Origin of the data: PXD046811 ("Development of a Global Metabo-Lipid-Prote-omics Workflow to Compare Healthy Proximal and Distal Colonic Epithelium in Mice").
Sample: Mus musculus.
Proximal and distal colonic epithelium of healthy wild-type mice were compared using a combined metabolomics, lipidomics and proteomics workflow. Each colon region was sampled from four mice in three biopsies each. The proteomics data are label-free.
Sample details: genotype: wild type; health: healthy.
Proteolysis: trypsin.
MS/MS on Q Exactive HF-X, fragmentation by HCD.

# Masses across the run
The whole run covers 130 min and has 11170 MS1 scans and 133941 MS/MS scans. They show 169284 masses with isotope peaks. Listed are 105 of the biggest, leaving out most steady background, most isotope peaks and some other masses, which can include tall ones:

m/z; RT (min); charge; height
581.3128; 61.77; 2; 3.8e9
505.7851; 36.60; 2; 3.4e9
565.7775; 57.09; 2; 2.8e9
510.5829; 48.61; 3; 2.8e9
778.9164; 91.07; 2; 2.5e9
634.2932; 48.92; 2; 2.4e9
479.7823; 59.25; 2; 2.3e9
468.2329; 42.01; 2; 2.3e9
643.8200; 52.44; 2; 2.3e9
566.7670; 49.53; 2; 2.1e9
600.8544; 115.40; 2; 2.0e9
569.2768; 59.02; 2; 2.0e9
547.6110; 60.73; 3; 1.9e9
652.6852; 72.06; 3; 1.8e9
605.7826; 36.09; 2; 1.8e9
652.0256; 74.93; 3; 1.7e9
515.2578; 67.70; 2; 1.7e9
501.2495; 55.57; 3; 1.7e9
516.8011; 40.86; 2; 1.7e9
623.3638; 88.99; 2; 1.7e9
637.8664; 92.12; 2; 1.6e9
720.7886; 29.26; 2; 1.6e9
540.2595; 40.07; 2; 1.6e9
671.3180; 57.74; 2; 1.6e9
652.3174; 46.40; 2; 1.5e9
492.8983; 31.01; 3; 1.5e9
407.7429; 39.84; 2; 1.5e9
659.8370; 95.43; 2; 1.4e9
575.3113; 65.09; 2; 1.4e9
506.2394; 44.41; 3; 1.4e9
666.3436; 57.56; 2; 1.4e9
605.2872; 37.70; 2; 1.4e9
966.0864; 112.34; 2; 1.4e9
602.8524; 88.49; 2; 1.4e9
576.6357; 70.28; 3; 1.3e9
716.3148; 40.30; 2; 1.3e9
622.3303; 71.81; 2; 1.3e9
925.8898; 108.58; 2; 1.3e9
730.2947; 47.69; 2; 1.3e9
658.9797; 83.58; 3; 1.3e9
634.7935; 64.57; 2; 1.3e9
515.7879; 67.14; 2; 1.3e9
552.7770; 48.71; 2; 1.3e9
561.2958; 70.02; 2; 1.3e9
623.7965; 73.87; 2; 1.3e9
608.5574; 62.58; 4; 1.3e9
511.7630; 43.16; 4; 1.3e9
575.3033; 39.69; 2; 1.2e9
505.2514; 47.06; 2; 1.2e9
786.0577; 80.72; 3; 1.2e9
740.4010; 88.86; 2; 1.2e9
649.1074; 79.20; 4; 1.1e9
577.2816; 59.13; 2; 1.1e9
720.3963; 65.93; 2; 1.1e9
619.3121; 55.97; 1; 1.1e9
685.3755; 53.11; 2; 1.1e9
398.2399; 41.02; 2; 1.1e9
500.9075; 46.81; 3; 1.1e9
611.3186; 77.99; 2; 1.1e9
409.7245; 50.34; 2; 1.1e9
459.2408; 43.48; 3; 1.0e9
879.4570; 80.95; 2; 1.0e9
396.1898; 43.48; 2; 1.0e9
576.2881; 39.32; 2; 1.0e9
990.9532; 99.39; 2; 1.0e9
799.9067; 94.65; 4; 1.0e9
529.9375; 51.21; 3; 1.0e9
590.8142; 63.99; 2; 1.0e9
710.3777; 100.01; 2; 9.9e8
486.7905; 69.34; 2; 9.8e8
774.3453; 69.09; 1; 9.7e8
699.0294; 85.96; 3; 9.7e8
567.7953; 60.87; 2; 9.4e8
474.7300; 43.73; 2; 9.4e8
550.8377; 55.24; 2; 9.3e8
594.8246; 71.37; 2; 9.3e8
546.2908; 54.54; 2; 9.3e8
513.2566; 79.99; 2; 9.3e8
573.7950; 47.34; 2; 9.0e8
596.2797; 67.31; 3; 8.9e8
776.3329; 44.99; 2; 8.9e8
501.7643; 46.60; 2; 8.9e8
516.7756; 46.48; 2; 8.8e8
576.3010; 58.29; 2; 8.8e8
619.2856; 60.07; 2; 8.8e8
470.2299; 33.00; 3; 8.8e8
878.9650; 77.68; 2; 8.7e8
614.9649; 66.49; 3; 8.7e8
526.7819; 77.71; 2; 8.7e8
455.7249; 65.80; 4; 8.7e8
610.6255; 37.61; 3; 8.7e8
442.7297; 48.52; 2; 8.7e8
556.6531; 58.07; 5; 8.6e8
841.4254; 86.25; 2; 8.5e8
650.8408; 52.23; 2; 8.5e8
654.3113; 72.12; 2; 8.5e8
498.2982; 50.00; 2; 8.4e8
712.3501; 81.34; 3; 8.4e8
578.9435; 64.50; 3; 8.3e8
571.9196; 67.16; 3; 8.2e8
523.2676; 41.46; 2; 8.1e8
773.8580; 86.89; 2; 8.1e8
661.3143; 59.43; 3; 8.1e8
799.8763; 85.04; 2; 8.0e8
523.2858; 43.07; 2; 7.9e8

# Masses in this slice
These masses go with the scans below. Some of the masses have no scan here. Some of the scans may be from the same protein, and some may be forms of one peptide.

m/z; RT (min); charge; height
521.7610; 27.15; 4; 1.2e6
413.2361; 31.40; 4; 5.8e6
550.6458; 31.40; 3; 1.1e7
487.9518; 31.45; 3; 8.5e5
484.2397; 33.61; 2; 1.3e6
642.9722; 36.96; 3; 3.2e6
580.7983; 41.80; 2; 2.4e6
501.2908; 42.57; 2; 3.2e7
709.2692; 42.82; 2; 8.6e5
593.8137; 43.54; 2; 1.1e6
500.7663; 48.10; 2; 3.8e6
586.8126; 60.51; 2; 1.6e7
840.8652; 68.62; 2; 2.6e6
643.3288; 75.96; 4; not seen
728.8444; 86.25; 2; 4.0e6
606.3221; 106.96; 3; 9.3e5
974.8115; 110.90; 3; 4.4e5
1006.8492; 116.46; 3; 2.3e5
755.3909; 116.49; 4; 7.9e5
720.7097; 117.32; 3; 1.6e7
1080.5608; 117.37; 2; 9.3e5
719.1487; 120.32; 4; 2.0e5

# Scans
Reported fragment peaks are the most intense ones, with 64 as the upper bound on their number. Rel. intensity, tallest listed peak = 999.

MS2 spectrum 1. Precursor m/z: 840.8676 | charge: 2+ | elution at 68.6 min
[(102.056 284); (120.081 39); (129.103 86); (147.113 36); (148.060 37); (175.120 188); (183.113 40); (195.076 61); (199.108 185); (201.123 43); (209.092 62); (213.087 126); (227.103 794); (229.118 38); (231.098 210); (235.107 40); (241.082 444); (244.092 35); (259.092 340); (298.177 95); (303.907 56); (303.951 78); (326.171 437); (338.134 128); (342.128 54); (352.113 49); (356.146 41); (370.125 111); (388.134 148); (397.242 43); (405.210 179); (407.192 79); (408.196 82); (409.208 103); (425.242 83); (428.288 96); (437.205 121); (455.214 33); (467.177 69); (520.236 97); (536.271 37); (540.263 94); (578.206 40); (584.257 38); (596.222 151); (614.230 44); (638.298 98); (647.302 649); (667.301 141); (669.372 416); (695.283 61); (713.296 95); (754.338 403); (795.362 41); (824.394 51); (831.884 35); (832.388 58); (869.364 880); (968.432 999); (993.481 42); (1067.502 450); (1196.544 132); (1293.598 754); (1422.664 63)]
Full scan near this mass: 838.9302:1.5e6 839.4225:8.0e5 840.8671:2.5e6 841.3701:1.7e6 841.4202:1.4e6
Putative IDs:
1. EEEPEVVDSFDTER 0.99
From: Large ribosomal subunit protein mL55 (Mrpl55, Q9CZ83)
Annotated peaks: a_1 at 102.056; imm. F at 120.081; y_1 at 175.120; int. EP-CO at 199.108; int. EV-CO at 201.123; int. EP-H2O at 209.092; int. EP at 227.103; int. EV at 229.118; a_2 at 231.098; int. SF at 235.107; b_2-H2O at 241.082; b_2 at 259.092; int. PEV at 326.171; int. EEP-H2O at 338.134; int. EEP at 356.146; b_3-H2O at 370.125; b_3 at 388.134; y_3 at 405.210; int. PEVV at 425.242; int. EPEV at 455.214; b_4-H2O at 467.177; y_4 at 520.236; int. PEVVD at 540.263; b_5-H2O at 596.222; b_5 at 614.230; y_11-H2O^2+ at 638.298; y_11^2+ at 647.302; y_5 at 667.301; b_6-H2O at 695.283; b_6 at 713.296; y_6 at 754.338; y_7 at 869.364; y_8 at 968.432; y_9 at 1067.502; y_10 at 1196.544; y_11 at 1293.598

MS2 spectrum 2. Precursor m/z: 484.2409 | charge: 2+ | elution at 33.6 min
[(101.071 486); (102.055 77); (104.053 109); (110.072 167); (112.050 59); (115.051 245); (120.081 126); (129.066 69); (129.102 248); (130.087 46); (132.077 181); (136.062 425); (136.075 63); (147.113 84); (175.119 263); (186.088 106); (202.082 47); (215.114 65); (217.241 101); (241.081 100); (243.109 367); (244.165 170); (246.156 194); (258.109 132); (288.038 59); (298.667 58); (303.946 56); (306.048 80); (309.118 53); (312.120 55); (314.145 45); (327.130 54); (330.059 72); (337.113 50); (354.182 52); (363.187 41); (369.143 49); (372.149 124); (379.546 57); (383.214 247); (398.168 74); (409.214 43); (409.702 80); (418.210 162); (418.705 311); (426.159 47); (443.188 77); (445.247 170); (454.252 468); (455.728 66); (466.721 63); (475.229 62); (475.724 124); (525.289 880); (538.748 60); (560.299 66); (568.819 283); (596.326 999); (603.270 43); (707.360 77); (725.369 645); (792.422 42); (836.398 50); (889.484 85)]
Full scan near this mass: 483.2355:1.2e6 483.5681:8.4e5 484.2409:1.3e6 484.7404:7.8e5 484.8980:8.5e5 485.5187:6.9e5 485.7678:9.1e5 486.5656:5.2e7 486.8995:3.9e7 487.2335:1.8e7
Putative IDs:
1. QGSGSPAHAR 0.65
2. QGGSSPAHAR 0.30
The order of two neighbouring residues is in doubt.
From: Envoplakin (Evpl, Q9D952), if the peptide is right
Annotated peaks for the first candidate: a_1 at 101.071; imm. H at 110.072; y_1 at 175.119; b_2 at 186.088; int. GSG at 202.082; y_2 at 246.156; y_3 at 383.214; y_4 at 454.252; prec-H2O^2+ at 475.229; prec-NH3^2+ at 475.724

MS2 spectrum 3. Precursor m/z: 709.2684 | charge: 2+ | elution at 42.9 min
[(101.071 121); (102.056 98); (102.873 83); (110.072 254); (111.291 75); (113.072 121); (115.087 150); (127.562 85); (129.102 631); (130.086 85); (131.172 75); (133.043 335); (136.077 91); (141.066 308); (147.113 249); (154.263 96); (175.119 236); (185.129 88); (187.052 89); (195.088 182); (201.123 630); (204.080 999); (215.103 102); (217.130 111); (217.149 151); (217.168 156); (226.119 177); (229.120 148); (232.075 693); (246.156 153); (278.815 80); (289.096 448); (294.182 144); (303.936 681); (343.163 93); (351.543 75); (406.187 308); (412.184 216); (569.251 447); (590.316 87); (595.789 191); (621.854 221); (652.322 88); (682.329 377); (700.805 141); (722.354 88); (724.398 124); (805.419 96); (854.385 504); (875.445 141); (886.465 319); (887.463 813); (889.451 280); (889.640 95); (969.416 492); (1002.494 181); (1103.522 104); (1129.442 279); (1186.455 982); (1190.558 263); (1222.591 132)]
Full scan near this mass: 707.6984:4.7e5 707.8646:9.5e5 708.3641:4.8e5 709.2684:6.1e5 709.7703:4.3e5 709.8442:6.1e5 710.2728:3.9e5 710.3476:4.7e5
Putative IDs:
1. C(+57.02)AGC(+57.02)DGDLYC(+57.02)AR 0.99
From: Abscission/NoCut checkpoint regulator (Zfyve19, Q9DAZ9)
Annotated peaks: a_1 at 133.043; imm. Y at 136.077; y_1 at 175.119; int. DL-CO at 201.123; a_2 at 204.080; int. DL at 229.120; b_2 at 232.075; y_2 at 246.156; b_3 at 289.096; y_3 at 406.187; y_4 at 569.251; y_5 at 682.329; y_7 at 854.385; y_8 at 969.416; y_9 at 1129.442; y_10 at 1186.455

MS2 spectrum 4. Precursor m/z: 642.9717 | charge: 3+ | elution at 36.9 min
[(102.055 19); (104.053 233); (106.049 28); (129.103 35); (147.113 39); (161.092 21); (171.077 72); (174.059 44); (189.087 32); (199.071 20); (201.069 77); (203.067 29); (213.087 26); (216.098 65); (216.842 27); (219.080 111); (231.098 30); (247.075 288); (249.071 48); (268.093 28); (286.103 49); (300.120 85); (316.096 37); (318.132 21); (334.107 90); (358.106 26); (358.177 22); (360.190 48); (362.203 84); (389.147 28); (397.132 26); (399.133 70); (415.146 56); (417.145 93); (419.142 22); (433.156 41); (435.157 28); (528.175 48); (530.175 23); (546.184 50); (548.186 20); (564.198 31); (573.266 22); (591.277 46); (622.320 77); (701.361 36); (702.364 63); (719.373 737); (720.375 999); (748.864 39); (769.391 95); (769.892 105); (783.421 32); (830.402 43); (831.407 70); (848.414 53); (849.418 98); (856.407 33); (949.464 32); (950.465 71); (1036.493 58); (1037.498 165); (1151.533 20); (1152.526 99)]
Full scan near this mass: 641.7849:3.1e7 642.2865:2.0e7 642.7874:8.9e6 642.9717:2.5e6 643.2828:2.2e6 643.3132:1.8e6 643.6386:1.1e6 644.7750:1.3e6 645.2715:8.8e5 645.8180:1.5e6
Putative IDs:
1. TNSQGQASQSLEEEKYK 0.60
2. another sequence or form 0.40
From: Abscission/NoCut checkpoint regulator (Zfyve19, Q9DAZ9), if the peptide is right
Annotated peaks: imm. E at 102.055; y_1-H2O at 129.103; y_1 at 147.113; b_2-NH3 at 199.071; b_2 at 216.098; b_3-NH3 at 286.103; y_13^2+ at 748.864; y_15^2+ at 856.407
Another precursor seems to contribute: MDSTEPPYSQK (2+, m/z 641.78): b_2 at 247.075; b_3 at 334.107; y_3 at 362.203; b_4 at 435.157; b_5 at 564.198; y_5 at 622.320; y_6 at 719.373; y_7 at 848.414; y_8 at 949.464; y_9 at 1036.493

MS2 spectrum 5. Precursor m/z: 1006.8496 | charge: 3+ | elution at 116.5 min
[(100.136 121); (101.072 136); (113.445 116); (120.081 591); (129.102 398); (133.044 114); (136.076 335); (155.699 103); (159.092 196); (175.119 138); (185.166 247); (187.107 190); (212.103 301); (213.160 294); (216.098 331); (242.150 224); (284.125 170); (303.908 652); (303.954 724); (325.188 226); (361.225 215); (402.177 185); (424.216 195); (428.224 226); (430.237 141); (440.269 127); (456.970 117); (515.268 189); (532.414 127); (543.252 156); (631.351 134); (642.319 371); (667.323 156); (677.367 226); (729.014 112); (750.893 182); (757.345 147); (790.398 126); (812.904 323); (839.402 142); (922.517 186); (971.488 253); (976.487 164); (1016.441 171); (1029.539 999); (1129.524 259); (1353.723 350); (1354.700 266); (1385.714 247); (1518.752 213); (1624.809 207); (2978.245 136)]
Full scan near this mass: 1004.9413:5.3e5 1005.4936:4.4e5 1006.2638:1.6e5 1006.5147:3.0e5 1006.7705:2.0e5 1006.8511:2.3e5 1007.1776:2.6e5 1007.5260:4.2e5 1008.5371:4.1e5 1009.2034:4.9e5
Putative IDs:
1. SQWLSEKFNLGLDFPNLPYLIDGSHK 0.90
From: Glutathione S-transferase Mu 3 (Gstm3, P19639)
Annotated peaks: imm. Q at 101.072; imm. F at 120.081; y_1-H2O at 129.102; imm. Y at 136.076; imm. W at 159.092; b_2 at 216.098; int. PNL at 325.188; b_3 at 402.177; y_4 at 428.224; b_4 at 515.268; y_5 at 543.252; y_12^2+ at 677.367; y_13^2+ at 750.893; y_9 at 1029.539; y_12 at 1353.723; b_12-H2O at 1385.714; b_13 at 1518.752

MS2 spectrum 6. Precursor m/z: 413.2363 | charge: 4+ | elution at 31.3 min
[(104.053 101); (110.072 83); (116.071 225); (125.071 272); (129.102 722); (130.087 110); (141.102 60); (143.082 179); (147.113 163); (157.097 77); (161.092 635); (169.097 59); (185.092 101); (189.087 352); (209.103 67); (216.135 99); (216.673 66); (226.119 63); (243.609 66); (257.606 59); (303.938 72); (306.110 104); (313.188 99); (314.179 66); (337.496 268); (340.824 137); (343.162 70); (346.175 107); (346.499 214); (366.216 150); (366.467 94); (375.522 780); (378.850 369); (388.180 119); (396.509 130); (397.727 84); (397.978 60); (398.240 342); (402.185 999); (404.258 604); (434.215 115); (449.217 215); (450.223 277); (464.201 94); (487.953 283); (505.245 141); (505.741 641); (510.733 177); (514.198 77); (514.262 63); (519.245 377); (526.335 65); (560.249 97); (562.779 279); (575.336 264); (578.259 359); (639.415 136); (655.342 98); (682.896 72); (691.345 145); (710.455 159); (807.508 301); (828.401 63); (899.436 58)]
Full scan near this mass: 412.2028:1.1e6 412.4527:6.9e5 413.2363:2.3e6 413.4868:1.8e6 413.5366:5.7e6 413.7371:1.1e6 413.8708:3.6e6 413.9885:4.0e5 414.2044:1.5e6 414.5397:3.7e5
Putative IDs:
1. TSPSKPSSAPALKPGPK 0.99
From: Microtubule-associated protein 4 (Map4, P27546)
Annotated peaks: y_1-H2O at 129.102; y_1-NH3 at 130.087; y_1 at 147.113; a_2 at 161.092; b_2 at 189.087; int. PSK at 313.188; int. PSSA at 343.162; y_15^4+ at 366.216; y_15^4+ 13C at 366.467; y_4 at 398.240; y_8^2+ at 404.258; y_15^3+ at 487.953; y_5 at 526.335; y_12^2+ at 575.336; y_6 at 639.415; y_14^2+ at 682.896; y_7 at 710.455; y_8 at 807.508

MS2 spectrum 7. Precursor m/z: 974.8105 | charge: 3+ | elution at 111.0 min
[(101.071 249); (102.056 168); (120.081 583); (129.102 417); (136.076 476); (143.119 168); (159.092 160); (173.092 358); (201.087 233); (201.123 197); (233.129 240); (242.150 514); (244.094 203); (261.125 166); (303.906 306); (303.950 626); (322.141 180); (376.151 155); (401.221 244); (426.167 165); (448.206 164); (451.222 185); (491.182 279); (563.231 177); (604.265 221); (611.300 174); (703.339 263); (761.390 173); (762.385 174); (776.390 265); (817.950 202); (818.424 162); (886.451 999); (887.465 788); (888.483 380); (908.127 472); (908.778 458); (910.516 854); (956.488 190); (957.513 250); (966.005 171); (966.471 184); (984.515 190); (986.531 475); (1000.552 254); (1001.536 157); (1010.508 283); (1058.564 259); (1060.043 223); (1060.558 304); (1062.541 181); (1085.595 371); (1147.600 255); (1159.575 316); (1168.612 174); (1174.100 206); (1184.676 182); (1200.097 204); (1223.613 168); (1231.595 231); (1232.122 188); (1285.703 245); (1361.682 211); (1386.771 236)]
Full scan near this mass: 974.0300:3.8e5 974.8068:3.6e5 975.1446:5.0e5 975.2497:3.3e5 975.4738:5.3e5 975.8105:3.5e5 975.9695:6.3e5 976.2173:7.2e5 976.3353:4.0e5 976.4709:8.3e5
Putative IDs:
1. AEPYDDIVGETVEKTEFIPLLDGDEK 0.90
From: Microtubule-associated protein 4 (Map4, P27546)
Annotated peaks: imm. E at 102.056; imm. F at 120.081; y_1-H2O at 129.102; imm. Y at 136.076; a_2 at 173.092; b_2 at 201.087; int. PYD at 376.151; y_4 at 448.206; y_5 at 563.231; int. PYDDI at 604.265; int. PLLDGD at 611.300; y_8 at 886.451; y_18^2+ at 1010.508; y_19^2+ at 1060.043; y_21^2+ at 1174.100; y_24^2+ at 1361.682

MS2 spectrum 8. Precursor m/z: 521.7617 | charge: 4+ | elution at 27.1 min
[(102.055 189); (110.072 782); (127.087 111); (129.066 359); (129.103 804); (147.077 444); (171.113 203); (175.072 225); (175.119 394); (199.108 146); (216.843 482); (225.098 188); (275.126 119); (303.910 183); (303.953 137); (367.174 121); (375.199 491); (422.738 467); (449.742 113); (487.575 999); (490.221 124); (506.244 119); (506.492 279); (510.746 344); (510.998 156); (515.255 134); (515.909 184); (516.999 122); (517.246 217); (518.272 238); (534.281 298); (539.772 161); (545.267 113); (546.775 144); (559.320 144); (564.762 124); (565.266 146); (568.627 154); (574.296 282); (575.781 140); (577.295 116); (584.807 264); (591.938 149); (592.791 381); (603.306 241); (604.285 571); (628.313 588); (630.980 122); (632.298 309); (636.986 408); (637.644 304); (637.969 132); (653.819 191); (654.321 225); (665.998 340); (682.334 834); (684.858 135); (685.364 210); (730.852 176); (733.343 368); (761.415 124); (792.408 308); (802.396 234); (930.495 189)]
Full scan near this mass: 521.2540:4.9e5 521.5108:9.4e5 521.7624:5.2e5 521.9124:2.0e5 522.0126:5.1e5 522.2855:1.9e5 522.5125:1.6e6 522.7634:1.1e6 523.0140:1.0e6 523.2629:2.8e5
Putative IDs:
1. SSTSHSQSLTHKDQAIAER as its M+1 isotope 0.99
From: Abscission/NoCut checkpoint regulator (Zfyve19, Q9DAZ9)
Annotated peaks: imm. E at 102.055; imm. H at 110.072; a_2 at 147.077; b_2 at 175.072; y_1 at 175.119; y_3 at 375.199; prec-H2O^4+ at 516.999; prec-NH3^4+ at 517.246; y_9^2+ at 534.281; y_5 at 559.320; y_15^3+ at 574.296; y_10^2+ at 584.807; y_16^3+ at 603.306; b_12-H2O^2+ at 632.298; y_17^3+ at 636.986; y_18^3+ at 665.998; y_12^2+ at 684.858; y_12^2+ 13C at 685.364; y_14^2+ at 792.408; y_7 at 802.396; y_8 at 930.495

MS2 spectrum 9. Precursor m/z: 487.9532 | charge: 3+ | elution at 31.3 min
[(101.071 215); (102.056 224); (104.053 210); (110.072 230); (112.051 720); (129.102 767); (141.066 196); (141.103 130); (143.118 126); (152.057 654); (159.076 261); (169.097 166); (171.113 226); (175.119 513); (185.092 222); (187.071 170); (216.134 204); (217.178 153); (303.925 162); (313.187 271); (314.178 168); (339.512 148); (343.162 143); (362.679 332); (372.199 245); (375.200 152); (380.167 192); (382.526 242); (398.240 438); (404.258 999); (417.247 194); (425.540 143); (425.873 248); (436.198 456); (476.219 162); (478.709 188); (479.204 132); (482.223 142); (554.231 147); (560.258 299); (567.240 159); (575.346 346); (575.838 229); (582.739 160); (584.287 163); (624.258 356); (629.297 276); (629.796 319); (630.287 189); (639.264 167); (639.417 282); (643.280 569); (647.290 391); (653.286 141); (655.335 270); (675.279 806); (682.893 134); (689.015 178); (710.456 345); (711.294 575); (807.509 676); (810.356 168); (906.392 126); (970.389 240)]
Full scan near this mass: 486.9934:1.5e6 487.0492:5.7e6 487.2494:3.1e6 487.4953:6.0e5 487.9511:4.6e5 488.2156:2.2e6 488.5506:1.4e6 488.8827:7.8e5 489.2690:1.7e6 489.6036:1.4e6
Relative to scan 6, the neutral mass is about 188.08 Da lighter. The peaks in common include that scan's y_4, y_6, y_7, y_8, y_8^2+ and y_14^2+.
Putative IDs:
1. PSKPSSAPALKPGPK 0.99
From: Microtubule-associated protein 4 (Map4, P27546)
Annotated peaks: y_1-H2O at 129.102; b_2 at 185.092; b_3 at 313.187; int. PSSA at 343.162; y_4 at 398.240; y_8^2+ at 404.258; y_6 at 639.417; b_7 at 655.335; y_14^2+ at 682.893; y_7 at 710.456; y_8 at 807.509

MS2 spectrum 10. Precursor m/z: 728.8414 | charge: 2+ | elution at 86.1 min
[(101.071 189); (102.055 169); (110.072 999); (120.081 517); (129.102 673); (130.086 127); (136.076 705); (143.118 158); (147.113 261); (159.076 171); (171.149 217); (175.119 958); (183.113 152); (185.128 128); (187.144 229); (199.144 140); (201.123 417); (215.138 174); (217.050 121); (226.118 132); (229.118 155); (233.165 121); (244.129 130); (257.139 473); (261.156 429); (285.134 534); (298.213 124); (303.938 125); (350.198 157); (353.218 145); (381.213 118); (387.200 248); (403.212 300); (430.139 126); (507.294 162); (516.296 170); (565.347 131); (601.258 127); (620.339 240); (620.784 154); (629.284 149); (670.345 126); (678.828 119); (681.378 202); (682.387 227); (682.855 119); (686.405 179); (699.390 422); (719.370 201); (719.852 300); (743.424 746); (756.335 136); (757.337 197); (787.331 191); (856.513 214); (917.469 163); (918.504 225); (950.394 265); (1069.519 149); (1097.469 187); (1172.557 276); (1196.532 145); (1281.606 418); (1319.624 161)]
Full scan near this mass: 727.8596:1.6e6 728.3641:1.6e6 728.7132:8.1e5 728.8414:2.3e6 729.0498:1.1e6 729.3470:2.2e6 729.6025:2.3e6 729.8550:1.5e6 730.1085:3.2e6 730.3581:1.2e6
Putative IDs:
1. HFGGMAWYFVNK 0.90
From: Small ribosomal subunit protein mS22 (Mrps22, Q9CXW2)
Annotated peaks: imm. H at 110.072; imm. F at 120.081; y_1-H2O at 129.102; y_1-NH3 at 130.086; imm. Y at 136.076; y_1 at 147.113; y_2-NH3 at 244.129; a_2 at 257.139; y_2 at 261.156; b_2 at 285.134; y_4 at 507.294; b_6 at 601.258; b_7 at 787.331; b_8 at 950.394; b_9 at 1097.469; y_10 at 1172.557; b_10 at 1196.532; y_11 at 1319.624

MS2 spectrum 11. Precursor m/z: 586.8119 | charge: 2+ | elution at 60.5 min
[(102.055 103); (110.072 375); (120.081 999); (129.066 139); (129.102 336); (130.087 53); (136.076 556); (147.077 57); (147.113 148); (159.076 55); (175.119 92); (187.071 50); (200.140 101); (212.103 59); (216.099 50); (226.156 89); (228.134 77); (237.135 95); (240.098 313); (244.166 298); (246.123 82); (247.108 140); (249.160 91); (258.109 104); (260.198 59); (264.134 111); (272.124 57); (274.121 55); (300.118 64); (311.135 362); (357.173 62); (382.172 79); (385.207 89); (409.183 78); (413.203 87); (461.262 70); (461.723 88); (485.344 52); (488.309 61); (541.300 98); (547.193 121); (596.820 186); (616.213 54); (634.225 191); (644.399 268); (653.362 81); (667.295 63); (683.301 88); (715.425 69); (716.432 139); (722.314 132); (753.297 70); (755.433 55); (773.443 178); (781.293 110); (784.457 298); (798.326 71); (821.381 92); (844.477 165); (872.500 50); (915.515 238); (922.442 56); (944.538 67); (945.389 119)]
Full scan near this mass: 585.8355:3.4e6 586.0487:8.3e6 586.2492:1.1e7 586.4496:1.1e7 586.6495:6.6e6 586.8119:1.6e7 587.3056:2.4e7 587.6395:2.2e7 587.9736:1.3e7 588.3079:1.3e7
Putative IDs:
1. EQAAEGVDLIK 0.99
From: Small ribosomal subunit protein mS22 (Mrps22, Q9CXW2)
Annotated peaks: a_1 at 102.055; y_1-H2O at 129.102; y_1-NH3 at 130.087; y_1 at 147.113; b_2-H2O at 240.098; b_2 at 258.109; y_2 at 260.198; int. AAE at 272.124; b_3-H2O at 311.135; b_4-H2O at 382.172; int. GVDL at 385.207; y_4 at 488.309; y_6 at 644.399; y_7-H2O at 755.433; y_7 at 773.443; y_8 at 844.477; y_9 at 915.515
Another precursor seems to contribute: C(+57.02)RDDSFFGETSHNYHKFDSEYER (5+, m/z 586.05): y_1 at 175.119; b_4 at 547.193; b_5 at 634.225; y_5 at 683.301; b_6 at 781.293; y_6 at 798.326

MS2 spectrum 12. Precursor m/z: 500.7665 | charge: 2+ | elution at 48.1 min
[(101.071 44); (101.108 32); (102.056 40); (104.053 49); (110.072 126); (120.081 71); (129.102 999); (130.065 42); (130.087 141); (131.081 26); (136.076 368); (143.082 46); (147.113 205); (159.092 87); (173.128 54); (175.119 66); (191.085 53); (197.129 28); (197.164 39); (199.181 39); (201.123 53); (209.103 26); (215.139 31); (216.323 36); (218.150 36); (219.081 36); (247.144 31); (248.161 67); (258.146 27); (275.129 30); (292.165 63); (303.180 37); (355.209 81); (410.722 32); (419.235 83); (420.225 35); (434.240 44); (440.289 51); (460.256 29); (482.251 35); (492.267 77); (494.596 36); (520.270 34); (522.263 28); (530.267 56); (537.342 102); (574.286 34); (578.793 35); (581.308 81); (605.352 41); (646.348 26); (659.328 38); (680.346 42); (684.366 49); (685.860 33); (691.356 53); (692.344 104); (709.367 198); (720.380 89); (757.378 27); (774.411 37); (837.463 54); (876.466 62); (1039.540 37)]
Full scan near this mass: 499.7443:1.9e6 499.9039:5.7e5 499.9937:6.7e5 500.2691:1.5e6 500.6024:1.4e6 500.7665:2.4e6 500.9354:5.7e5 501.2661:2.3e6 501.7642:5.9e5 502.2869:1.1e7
Putative IDs:
1. YKQFWTK 0.99
From: Large ribosomal subunit protein mL55 (Mrpl55, Q9CZ83)
Annotated peaks: imm. Q at 101.071; imm. K at 101.108; imm. F at 120.081; y_1-H2O at 129.102; y_1-NH3 at 130.087; imm. Y at 136.076; y_1 at 147.113; imm. W at 159.092; y_2 at 248.161; b_2 at 292.165; y_6-NH3^2+ at 410.722; y_6^2+ at 419.235; b_3 at 420.225; y_3 at 434.240; y_4 at 581.308; y_5-H2O at 691.356; y_5-NH3 at 692.344; y_5 at 709.367; y_6 at 837.463

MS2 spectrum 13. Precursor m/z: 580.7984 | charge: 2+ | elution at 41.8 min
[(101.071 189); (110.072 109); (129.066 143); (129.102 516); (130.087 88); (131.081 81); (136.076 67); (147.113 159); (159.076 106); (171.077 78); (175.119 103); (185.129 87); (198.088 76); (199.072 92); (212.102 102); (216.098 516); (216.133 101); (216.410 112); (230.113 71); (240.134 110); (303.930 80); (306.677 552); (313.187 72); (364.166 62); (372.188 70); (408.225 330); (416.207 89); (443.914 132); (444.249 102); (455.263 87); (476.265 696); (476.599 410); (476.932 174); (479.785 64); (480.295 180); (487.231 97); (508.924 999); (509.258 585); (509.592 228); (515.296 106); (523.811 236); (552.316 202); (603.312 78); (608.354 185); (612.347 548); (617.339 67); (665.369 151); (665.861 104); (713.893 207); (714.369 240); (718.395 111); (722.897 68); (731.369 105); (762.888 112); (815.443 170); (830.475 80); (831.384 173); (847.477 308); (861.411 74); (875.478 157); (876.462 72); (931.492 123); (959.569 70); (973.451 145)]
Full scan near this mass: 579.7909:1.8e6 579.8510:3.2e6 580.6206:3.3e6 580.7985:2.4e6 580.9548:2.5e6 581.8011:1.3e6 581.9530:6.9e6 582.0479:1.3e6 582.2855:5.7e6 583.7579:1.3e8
Putative IDs:
1. ASASLQNDLNK 0.90
From: Abscission/NoCut checkpoint regulator (Zfyve19, Q9DAZ9)
Annotated peaks: imm. Q at 101.071; y_1-H2O at 129.102; y_1-NH3 at 130.087; a_2 at 131.081; y_1 at 147.113; b_2 at 159.076; b_3-H2O at 212.102; b_3 at 230.113; y_5 at 603.312; y_6 at 731.369; y_8 at 931.492

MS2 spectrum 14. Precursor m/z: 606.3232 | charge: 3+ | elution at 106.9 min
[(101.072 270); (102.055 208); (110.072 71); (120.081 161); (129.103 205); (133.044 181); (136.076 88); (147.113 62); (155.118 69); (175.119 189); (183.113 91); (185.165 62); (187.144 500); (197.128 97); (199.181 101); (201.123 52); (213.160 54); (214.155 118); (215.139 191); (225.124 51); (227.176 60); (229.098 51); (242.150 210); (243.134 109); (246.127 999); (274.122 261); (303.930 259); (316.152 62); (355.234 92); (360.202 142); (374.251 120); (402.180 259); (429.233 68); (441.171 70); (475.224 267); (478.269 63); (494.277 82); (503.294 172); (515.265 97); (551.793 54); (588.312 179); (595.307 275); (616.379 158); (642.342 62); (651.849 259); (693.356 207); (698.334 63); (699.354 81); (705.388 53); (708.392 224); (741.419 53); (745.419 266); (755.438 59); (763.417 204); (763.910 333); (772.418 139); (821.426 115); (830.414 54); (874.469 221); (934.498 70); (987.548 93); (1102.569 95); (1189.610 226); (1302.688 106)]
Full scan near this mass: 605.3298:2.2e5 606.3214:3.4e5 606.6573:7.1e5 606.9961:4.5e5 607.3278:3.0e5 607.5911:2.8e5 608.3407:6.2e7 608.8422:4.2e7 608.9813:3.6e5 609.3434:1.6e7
Putative IDs:
1. C(+57.02)LQLLSDLEELEAKR 0.99
From: Vacuolar ATPase assembly protein VMA22 (Vma22, Q8VE99)
Annotated peaks: imm. Q at 101.072; imm. E at 102.055; a_1 at 133.044; y_1 at 175.119; int. LS-H2O at 183.113; int. LL-CO at 199.181; int. LS at 201.123; int. LQ-CO at 214.155; int. LE-CO at 215.139; int. LE-H2O at 225.124; int. LL at 227.176; int. LQ at 242.150; int. LE at 243.134; a_2 at 246.127; b_2 at 274.122; int. LSD at 316.152; int. LQL at 355.234; y_3 at 374.251; b_3 at 402.180; int. LLSD at 429.233; y_8^2+ at 494.277; y_4 at 503.294; b_4 at 515.265; y_9^2+ at 551.793; y_10^2+ at 595.307; y_5 at 616.379; y_11^2+ at 651.849; y_12^2+ at 708.392; y_6 at 745.419; y_13-H2O^2+ at 763.417; y_13-NH3^2+ at 763.910; y_13^2+ at 772.418; b_7 at 830.414; y_7 at 874.469; y_8 at 987.548; y_9 at 1102.569; y_10 at 1189.610; y_11 at 1302.688

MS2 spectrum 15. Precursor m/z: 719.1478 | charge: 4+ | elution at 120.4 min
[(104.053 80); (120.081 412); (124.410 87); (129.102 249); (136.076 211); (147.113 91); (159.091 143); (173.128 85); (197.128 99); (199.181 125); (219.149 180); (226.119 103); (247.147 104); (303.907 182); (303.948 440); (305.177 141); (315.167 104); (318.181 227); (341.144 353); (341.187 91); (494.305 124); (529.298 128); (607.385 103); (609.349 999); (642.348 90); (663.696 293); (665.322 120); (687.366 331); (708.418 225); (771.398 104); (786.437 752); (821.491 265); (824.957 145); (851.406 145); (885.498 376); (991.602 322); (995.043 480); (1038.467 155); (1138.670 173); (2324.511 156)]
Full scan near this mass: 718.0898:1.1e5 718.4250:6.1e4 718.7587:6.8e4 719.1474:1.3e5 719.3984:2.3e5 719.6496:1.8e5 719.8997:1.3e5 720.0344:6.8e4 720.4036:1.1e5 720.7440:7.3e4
Putative IDs:
1. TKELGSAVVPQDPLNWFGILVPHSLR 0.90
From: Vacuolar ATPase assembly protein VMA22 (Vma22, Q8VE99)
Annotated peaks: imm. F at 120.081; imm. W at 159.091; int. VP at 197.128; int. PQ at 226.119; y_5^2+ at 305.177; int. GSAV at 315.167; int. FGI at 318.181; int. PQD at 341.144; b_3-H2O at 341.187; b_5 at 529.298; y_5 at 609.349; y_17^3+ at 663.696; int. PQDPLN at 665.322; b_7 at 687.366; y_6 at 708.418; b_8 at 786.437; y_7 at 821.491; y_14^2+ at 824.957; b_9 at 885.498; y_9 at 991.602; y_17^2+ at 995.043; y_10 at 1138.670

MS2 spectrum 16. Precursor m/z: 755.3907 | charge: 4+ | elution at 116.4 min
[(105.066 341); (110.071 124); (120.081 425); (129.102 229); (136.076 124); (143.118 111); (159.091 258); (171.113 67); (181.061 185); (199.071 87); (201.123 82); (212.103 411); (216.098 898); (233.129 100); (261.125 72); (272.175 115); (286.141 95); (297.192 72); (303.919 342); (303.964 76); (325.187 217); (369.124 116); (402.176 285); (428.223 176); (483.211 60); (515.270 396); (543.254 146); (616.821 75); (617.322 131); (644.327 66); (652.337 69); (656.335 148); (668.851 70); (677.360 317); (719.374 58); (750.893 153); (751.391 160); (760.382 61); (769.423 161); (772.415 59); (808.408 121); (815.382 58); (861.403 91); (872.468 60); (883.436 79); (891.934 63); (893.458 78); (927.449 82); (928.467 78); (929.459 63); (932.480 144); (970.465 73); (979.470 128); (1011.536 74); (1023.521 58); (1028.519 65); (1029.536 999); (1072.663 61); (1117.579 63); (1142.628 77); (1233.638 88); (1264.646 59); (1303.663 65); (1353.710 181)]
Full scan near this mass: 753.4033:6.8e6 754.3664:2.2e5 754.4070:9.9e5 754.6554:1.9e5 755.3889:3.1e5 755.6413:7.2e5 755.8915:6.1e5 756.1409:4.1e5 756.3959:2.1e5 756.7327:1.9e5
Same neutral mass as scan 5, at another charge and at about the same time. Recurring here: scan 5's b_3, b_4, y_4, y_5, y_9, y_12, y_12^2+ and y_13^2+.
Putative IDs:
1. SQWLSEKFNLGLDFPNLPYLIDGSHK 0.99
From: Glutathione S-transferase Mu 3 (Gstm3, P19639)
Annotated peaks: imm. H at 110.071; imm. F at 120.081; y_1-H2O at 129.102; imm. Y at 136.076; int. LG-CO at 143.118; imm. W at 159.091; int. LG at 171.113; b_2-NH3 at 199.071; int. LS at 201.123; int. PN at 212.103; b_2 at 216.098; int. PY-CO at 233.129; int. PY at 261.125; int. GLD at 286.141; int. PNL at 325.187; b_3 at 402.176; y_4 at 428.223; b_4 at 515.270; y_5 at 543.254; b_10^2+ at 617.322; y_6 at 656.335; y_12-NH3^2+ at 668.851; y_12^2+ at 677.360; y_13^2+ at 750.893; y_13^2+ 13C at 751.391; y_7 at 769.423; y_14^2+ at 808.408; y_16^2+ at 893.458; y_8 at 932.480; y_9-H2O at 1011.536; y_9 at 1029.536; y_10 at 1142.628; b_10 at 1233.638; y_12 at 1353.710

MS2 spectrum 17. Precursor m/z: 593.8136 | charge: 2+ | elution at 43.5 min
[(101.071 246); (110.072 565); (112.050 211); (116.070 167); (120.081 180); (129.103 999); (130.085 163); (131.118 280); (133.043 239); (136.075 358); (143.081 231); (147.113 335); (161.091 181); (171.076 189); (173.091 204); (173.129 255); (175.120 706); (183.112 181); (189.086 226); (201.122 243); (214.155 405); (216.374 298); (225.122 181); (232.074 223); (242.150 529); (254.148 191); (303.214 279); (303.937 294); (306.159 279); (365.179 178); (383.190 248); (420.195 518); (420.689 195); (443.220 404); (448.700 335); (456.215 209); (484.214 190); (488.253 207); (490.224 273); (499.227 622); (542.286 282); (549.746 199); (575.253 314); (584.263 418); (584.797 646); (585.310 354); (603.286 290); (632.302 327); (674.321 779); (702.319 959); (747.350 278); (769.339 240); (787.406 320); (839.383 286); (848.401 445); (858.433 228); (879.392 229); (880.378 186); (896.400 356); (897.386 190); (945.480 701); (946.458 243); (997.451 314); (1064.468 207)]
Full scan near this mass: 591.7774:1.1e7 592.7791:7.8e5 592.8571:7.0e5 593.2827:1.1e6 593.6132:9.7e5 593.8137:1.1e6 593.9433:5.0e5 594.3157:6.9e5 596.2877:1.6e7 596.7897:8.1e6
Putative IDs:
1. QLSALADQQGR 0.99
From: Envoplakin (Evpl, Q9D952)
Annotated peaks: a_1 at 101.071; y_1 at 175.120; a_2 at 214.155; b_2-NH3 at 225.122; b_2 at 242.150; b_4-NH3 at 383.190; y_4 at 488.253; y_5 at 603.286; y_6 at 674.321; y_7 at 787.406; y_8 at 858.433; y_9 at 945.480

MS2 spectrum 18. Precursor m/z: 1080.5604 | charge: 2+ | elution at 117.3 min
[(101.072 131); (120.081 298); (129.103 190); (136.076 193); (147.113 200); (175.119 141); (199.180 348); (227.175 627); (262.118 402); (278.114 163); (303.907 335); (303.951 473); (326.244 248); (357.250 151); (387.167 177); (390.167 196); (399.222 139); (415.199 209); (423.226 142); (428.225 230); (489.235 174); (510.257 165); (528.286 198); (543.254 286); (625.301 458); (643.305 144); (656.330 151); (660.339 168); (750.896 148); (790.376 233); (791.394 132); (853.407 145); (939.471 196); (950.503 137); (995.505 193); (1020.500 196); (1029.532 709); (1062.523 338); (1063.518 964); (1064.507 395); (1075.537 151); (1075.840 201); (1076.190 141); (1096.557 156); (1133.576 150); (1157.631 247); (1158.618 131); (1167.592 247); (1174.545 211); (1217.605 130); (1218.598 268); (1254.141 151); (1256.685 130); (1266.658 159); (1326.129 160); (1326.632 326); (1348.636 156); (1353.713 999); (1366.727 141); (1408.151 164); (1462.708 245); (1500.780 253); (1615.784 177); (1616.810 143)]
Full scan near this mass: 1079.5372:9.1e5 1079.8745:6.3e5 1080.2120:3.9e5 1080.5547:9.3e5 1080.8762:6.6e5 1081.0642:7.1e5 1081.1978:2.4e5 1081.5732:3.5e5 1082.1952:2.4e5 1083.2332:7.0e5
Compared with scan 5, this peptide measures about 858.42 Da lighter. The peaks in common include scan 5's y_4, y_5, y_9, y_12 and y_13^2+. Shifted by that mass: that scan's b_13 to 660.339 (b_6 here).
Putative IDs:
1. FNLGLDFPNLPYLIDGSHK 0.99
From: Glutathione S-transferase Mu 3 (Gstm3, P19639)
Annotated peaks: imm. F at 120.081; y_1-H2O at 129.103; imm. Y at 136.076; y_1 at 147.113; b_2 at 262.118; int. LGLD at 399.222; b_4-NH3 at 415.199; y_4 at 428.225; b_5-NH3 at 528.286; y_5 at 543.254; b_6-NH3 at 643.305; y_6 at 656.330; b_6 at 660.339; y_13^2+ at 750.896; b_7-NH3 at 790.376; y_9 at 1029.532; y_11 at 1256.685; y_12 at 1353.713; y_13 at 1500.780; y_14 at 1615.784

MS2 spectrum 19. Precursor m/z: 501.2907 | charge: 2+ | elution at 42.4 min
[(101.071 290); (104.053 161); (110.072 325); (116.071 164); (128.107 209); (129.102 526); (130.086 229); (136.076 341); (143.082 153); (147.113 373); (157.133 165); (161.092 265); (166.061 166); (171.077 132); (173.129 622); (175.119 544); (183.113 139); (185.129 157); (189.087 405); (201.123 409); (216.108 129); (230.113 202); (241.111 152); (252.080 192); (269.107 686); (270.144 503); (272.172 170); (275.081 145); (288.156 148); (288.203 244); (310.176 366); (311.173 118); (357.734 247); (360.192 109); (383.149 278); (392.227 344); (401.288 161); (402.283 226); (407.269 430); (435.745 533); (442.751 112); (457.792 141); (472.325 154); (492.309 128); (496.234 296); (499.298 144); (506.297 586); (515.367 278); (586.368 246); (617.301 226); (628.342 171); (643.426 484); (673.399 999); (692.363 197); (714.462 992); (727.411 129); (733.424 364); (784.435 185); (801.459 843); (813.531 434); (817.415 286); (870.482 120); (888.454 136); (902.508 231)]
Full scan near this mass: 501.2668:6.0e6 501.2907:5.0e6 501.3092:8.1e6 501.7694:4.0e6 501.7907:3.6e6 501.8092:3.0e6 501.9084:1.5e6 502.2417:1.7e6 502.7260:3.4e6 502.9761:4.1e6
Putative IDs:
1. VTQSNAILR 0.99
From: Glutathione S-transferase Mu 3 (Gstm3, P19639) (or a close relative)
Annotated peaks: imm. Q at 101.071; a_2 at 173.129; y_1 at 175.119; b_2-H2O at 183.113; b_2 at 201.123; y_2 at 288.203; b_3-H2O at 311.173; y_7-H2O^2+ at 392.227; y_3 at 401.288; y_8-H2O^2+ at 442.751; y_4 at 472.325; y_5 at 586.368; y_6 at 673.399; y_7-NH3 at 784.435; y_7 at 801.459; y_8 at 902.508
Another precursor seems to contribute: MHNIPVYK (2+, m/z 501.27): y_1 at 147.113; b_2 at 269.107; y_2 at 310.176; b_3 at 383.149; b_4 at 496.234; y_4 at 506.297; y_6 at 733.424; y_7 at 870.482

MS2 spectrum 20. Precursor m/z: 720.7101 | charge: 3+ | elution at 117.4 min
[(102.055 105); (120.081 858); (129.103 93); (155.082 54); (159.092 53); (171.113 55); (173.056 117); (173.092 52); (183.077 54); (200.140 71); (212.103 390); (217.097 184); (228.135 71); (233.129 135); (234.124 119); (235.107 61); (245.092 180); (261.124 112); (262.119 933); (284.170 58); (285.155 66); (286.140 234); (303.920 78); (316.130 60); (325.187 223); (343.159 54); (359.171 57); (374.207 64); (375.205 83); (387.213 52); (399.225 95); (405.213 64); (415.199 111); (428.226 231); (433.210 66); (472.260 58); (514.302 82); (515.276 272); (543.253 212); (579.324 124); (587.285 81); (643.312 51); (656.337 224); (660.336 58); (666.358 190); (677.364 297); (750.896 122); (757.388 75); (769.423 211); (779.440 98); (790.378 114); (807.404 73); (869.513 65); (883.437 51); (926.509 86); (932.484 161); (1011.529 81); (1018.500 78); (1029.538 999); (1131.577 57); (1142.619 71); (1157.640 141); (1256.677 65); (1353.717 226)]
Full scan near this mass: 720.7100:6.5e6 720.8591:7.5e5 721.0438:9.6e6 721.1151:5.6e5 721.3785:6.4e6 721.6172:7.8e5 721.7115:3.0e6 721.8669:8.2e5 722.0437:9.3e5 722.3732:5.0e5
The same neutral mass as scan 18, in a different charge state and at about the same time. The peaks in common include scan 18's b_2, b_6, y_4, y_5, y_6, y_9, y_12 and y_13^2+.
Putative IDs:
1. FNLGLDFPNLPYLIDGSHK 0.99
From: Glutathione S-transferase Mu 3 (Gstm3, P19639)
Annotated peaks: imm. F at 120.081; y_1-H2O at 129.103; int. LG at 171.113; int. DG at 173.056; int. NL-CO at 200.140; int. PN at 212.103; int. NL at 228.135; int. PY-CO at 233.129; a_2 at 234.124; b_2-NH3 at 245.092; int. PY at 261.124; b_2 at 262.119; y_2 at 284.170; int. NLG at 285.155; int. GLD at 286.140; int. PNL at 325.187; int. FPN at 359.171; int. LPY at 374.207; b_3 at 375.205; int. LGLD at 399.225; b_4-NH3 at 415.199; y_4 at 428.226; int. GLDF at 433.210; y_9^2+ at 515.276; y_5 at 543.253; b_6-NH3 at 643.312; y_6 at 656.337; b_6 at 660.336; y_12^2+ at 677.364; y_13^2+ at 750.896; y_7 at 769.423; b_7-NH3 at 790.378; b_7 at 807.404; y_8 at 932.484; y_9-H2O at 1011.529; b_9 at 1018.500; y_9 at 1029.538; b_10 at 1131.577; y_10 at 1142.619; y_12 at 1353.717

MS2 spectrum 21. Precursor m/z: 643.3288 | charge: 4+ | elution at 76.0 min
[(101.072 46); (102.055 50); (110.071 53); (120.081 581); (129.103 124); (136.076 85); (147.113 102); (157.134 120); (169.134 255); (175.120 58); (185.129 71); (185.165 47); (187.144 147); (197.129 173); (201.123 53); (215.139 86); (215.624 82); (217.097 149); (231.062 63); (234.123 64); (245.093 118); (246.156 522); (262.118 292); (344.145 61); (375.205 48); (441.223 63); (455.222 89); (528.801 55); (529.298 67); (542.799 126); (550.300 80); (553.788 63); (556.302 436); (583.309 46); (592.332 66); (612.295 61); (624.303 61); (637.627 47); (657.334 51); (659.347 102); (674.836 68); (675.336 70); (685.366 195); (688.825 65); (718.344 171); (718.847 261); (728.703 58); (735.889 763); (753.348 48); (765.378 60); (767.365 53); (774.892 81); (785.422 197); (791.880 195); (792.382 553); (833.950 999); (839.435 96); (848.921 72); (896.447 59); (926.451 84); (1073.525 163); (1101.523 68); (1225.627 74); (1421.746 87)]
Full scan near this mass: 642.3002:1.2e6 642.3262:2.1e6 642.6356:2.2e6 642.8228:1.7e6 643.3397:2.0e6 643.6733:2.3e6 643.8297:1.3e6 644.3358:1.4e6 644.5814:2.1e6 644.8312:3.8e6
Putative IDs:
1. HRLVNEC(+57.02)LAEELPHIHAFEQK 0.90
From: BolA-like protein 2 (Bola2, Q8BGS2)
Annotated peaks: imm. Q at 101.072; imm. E at 102.055; imm. H at 110.071; imm. F at 120.081; y_1-H2O at 129.103; y_1 at 147.113; b_6^2+ at 375.205; b_7^2+ at 455.222; y_9^2+ at 553.788; y_13^2+ at 774.892; y_18-H2O^2+ at 1073.525

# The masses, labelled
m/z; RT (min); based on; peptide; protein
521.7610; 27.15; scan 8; SSTSHSQSLTHKDQAIAER as its M+1 isotope; Zfyve19
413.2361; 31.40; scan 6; TSPSKPSSAPALKPGPK; Map4
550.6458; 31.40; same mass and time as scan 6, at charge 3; TSPSKPSSAPALKPGPK; Map4
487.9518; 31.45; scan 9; PSKPSSAPALKPGPK; Map4
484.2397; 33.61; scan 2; QGSGSPAHAR (uncertain); Evpl, if the peptide is right
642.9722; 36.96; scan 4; TNSQGQASQSLEEEKYK (uncertain); Zfyve19, if the peptide is right
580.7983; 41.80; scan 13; ASASLQNDLNK; Zfyve19
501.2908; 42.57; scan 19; VTQSNAILR; Gstm3 (or a close relative)
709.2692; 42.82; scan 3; C(+57.02)AGC(+57.02)DGDLYC(+57.02)AR; Zfyve19
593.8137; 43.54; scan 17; QLSALADQQGR; Evpl
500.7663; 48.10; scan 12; YKQFWTK; Mrpl55
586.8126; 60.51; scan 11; EQAAEGVDLIK; Mrps22
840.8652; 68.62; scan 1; EEEPEVVDSFDTER; Mrpl55
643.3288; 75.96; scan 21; HRLVNEC(+57.02)LAEELPHIHAFEQK; Bola2
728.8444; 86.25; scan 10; HFGGMAWYFVNK; Mrps22
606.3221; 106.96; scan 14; C(+57.02)LQLLSDLEELEAKR; Vma22
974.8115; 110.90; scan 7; AEPYDDIVGETVEKTEFIPLLDGDEK; Map4
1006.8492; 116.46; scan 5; SQWLSEKFNLGLDFPNLPYLIDGSHK; Gstm3
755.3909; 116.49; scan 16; SQWLSEKFNLGLDFPNLPYLIDGSHK; Gstm3
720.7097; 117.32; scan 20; FNLGLDFPNLPYLIDGSHK; Gstm3
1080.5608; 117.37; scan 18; FNLGLDFPNLPYLIDGSHK; Gstm3
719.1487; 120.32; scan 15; TKELGSAVVPQDPLNWFGILVPHSLR; Vma22

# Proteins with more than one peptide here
- Scans 1 and 12: 2 peptides of Large ribosomal subunit protein mL55 (Mrpl55, Q9CZ83). These scans cover residues 104-124 of its 127 residues.
- Scans 3, 8 and 13: 3 peptides of Abscission/NoCut checkpoint regulator (Zfyve19, Q9DAZ9). These scans cover residues 87-105, 199-209 and 350-361 of its 389 residues. Scan 4 may belong here too.
- Scans 5, 16, 18, 19 and 20: 3 peptides of Glutathione S-transferase Mu 3 (Gstm3, P19639). These scans cover residues 44-78 of its 218 residues. 1 of the peptides could also come from a close relative.
- Scans 6, 7 and 9: 3 peptides of Microtubule-associated protein 4 (Map4, P27546). These scans cover residues 31-56 and 759-775 of its 1125 residues.
- Scans 10 and 11: 2 peptides of Small ribosomal subunit protein mS22 (Mrps22, Q9CXW2). These scans cover residues 266-277 and 318-328 of its 359 residues.
- Scans 14 and 15: 2 peptides of Vacuolar ATPase assembly protein VMA22 (Vma22, Q8VE99). These scans cover residues 14-28 and 110-135 of its 180 residues.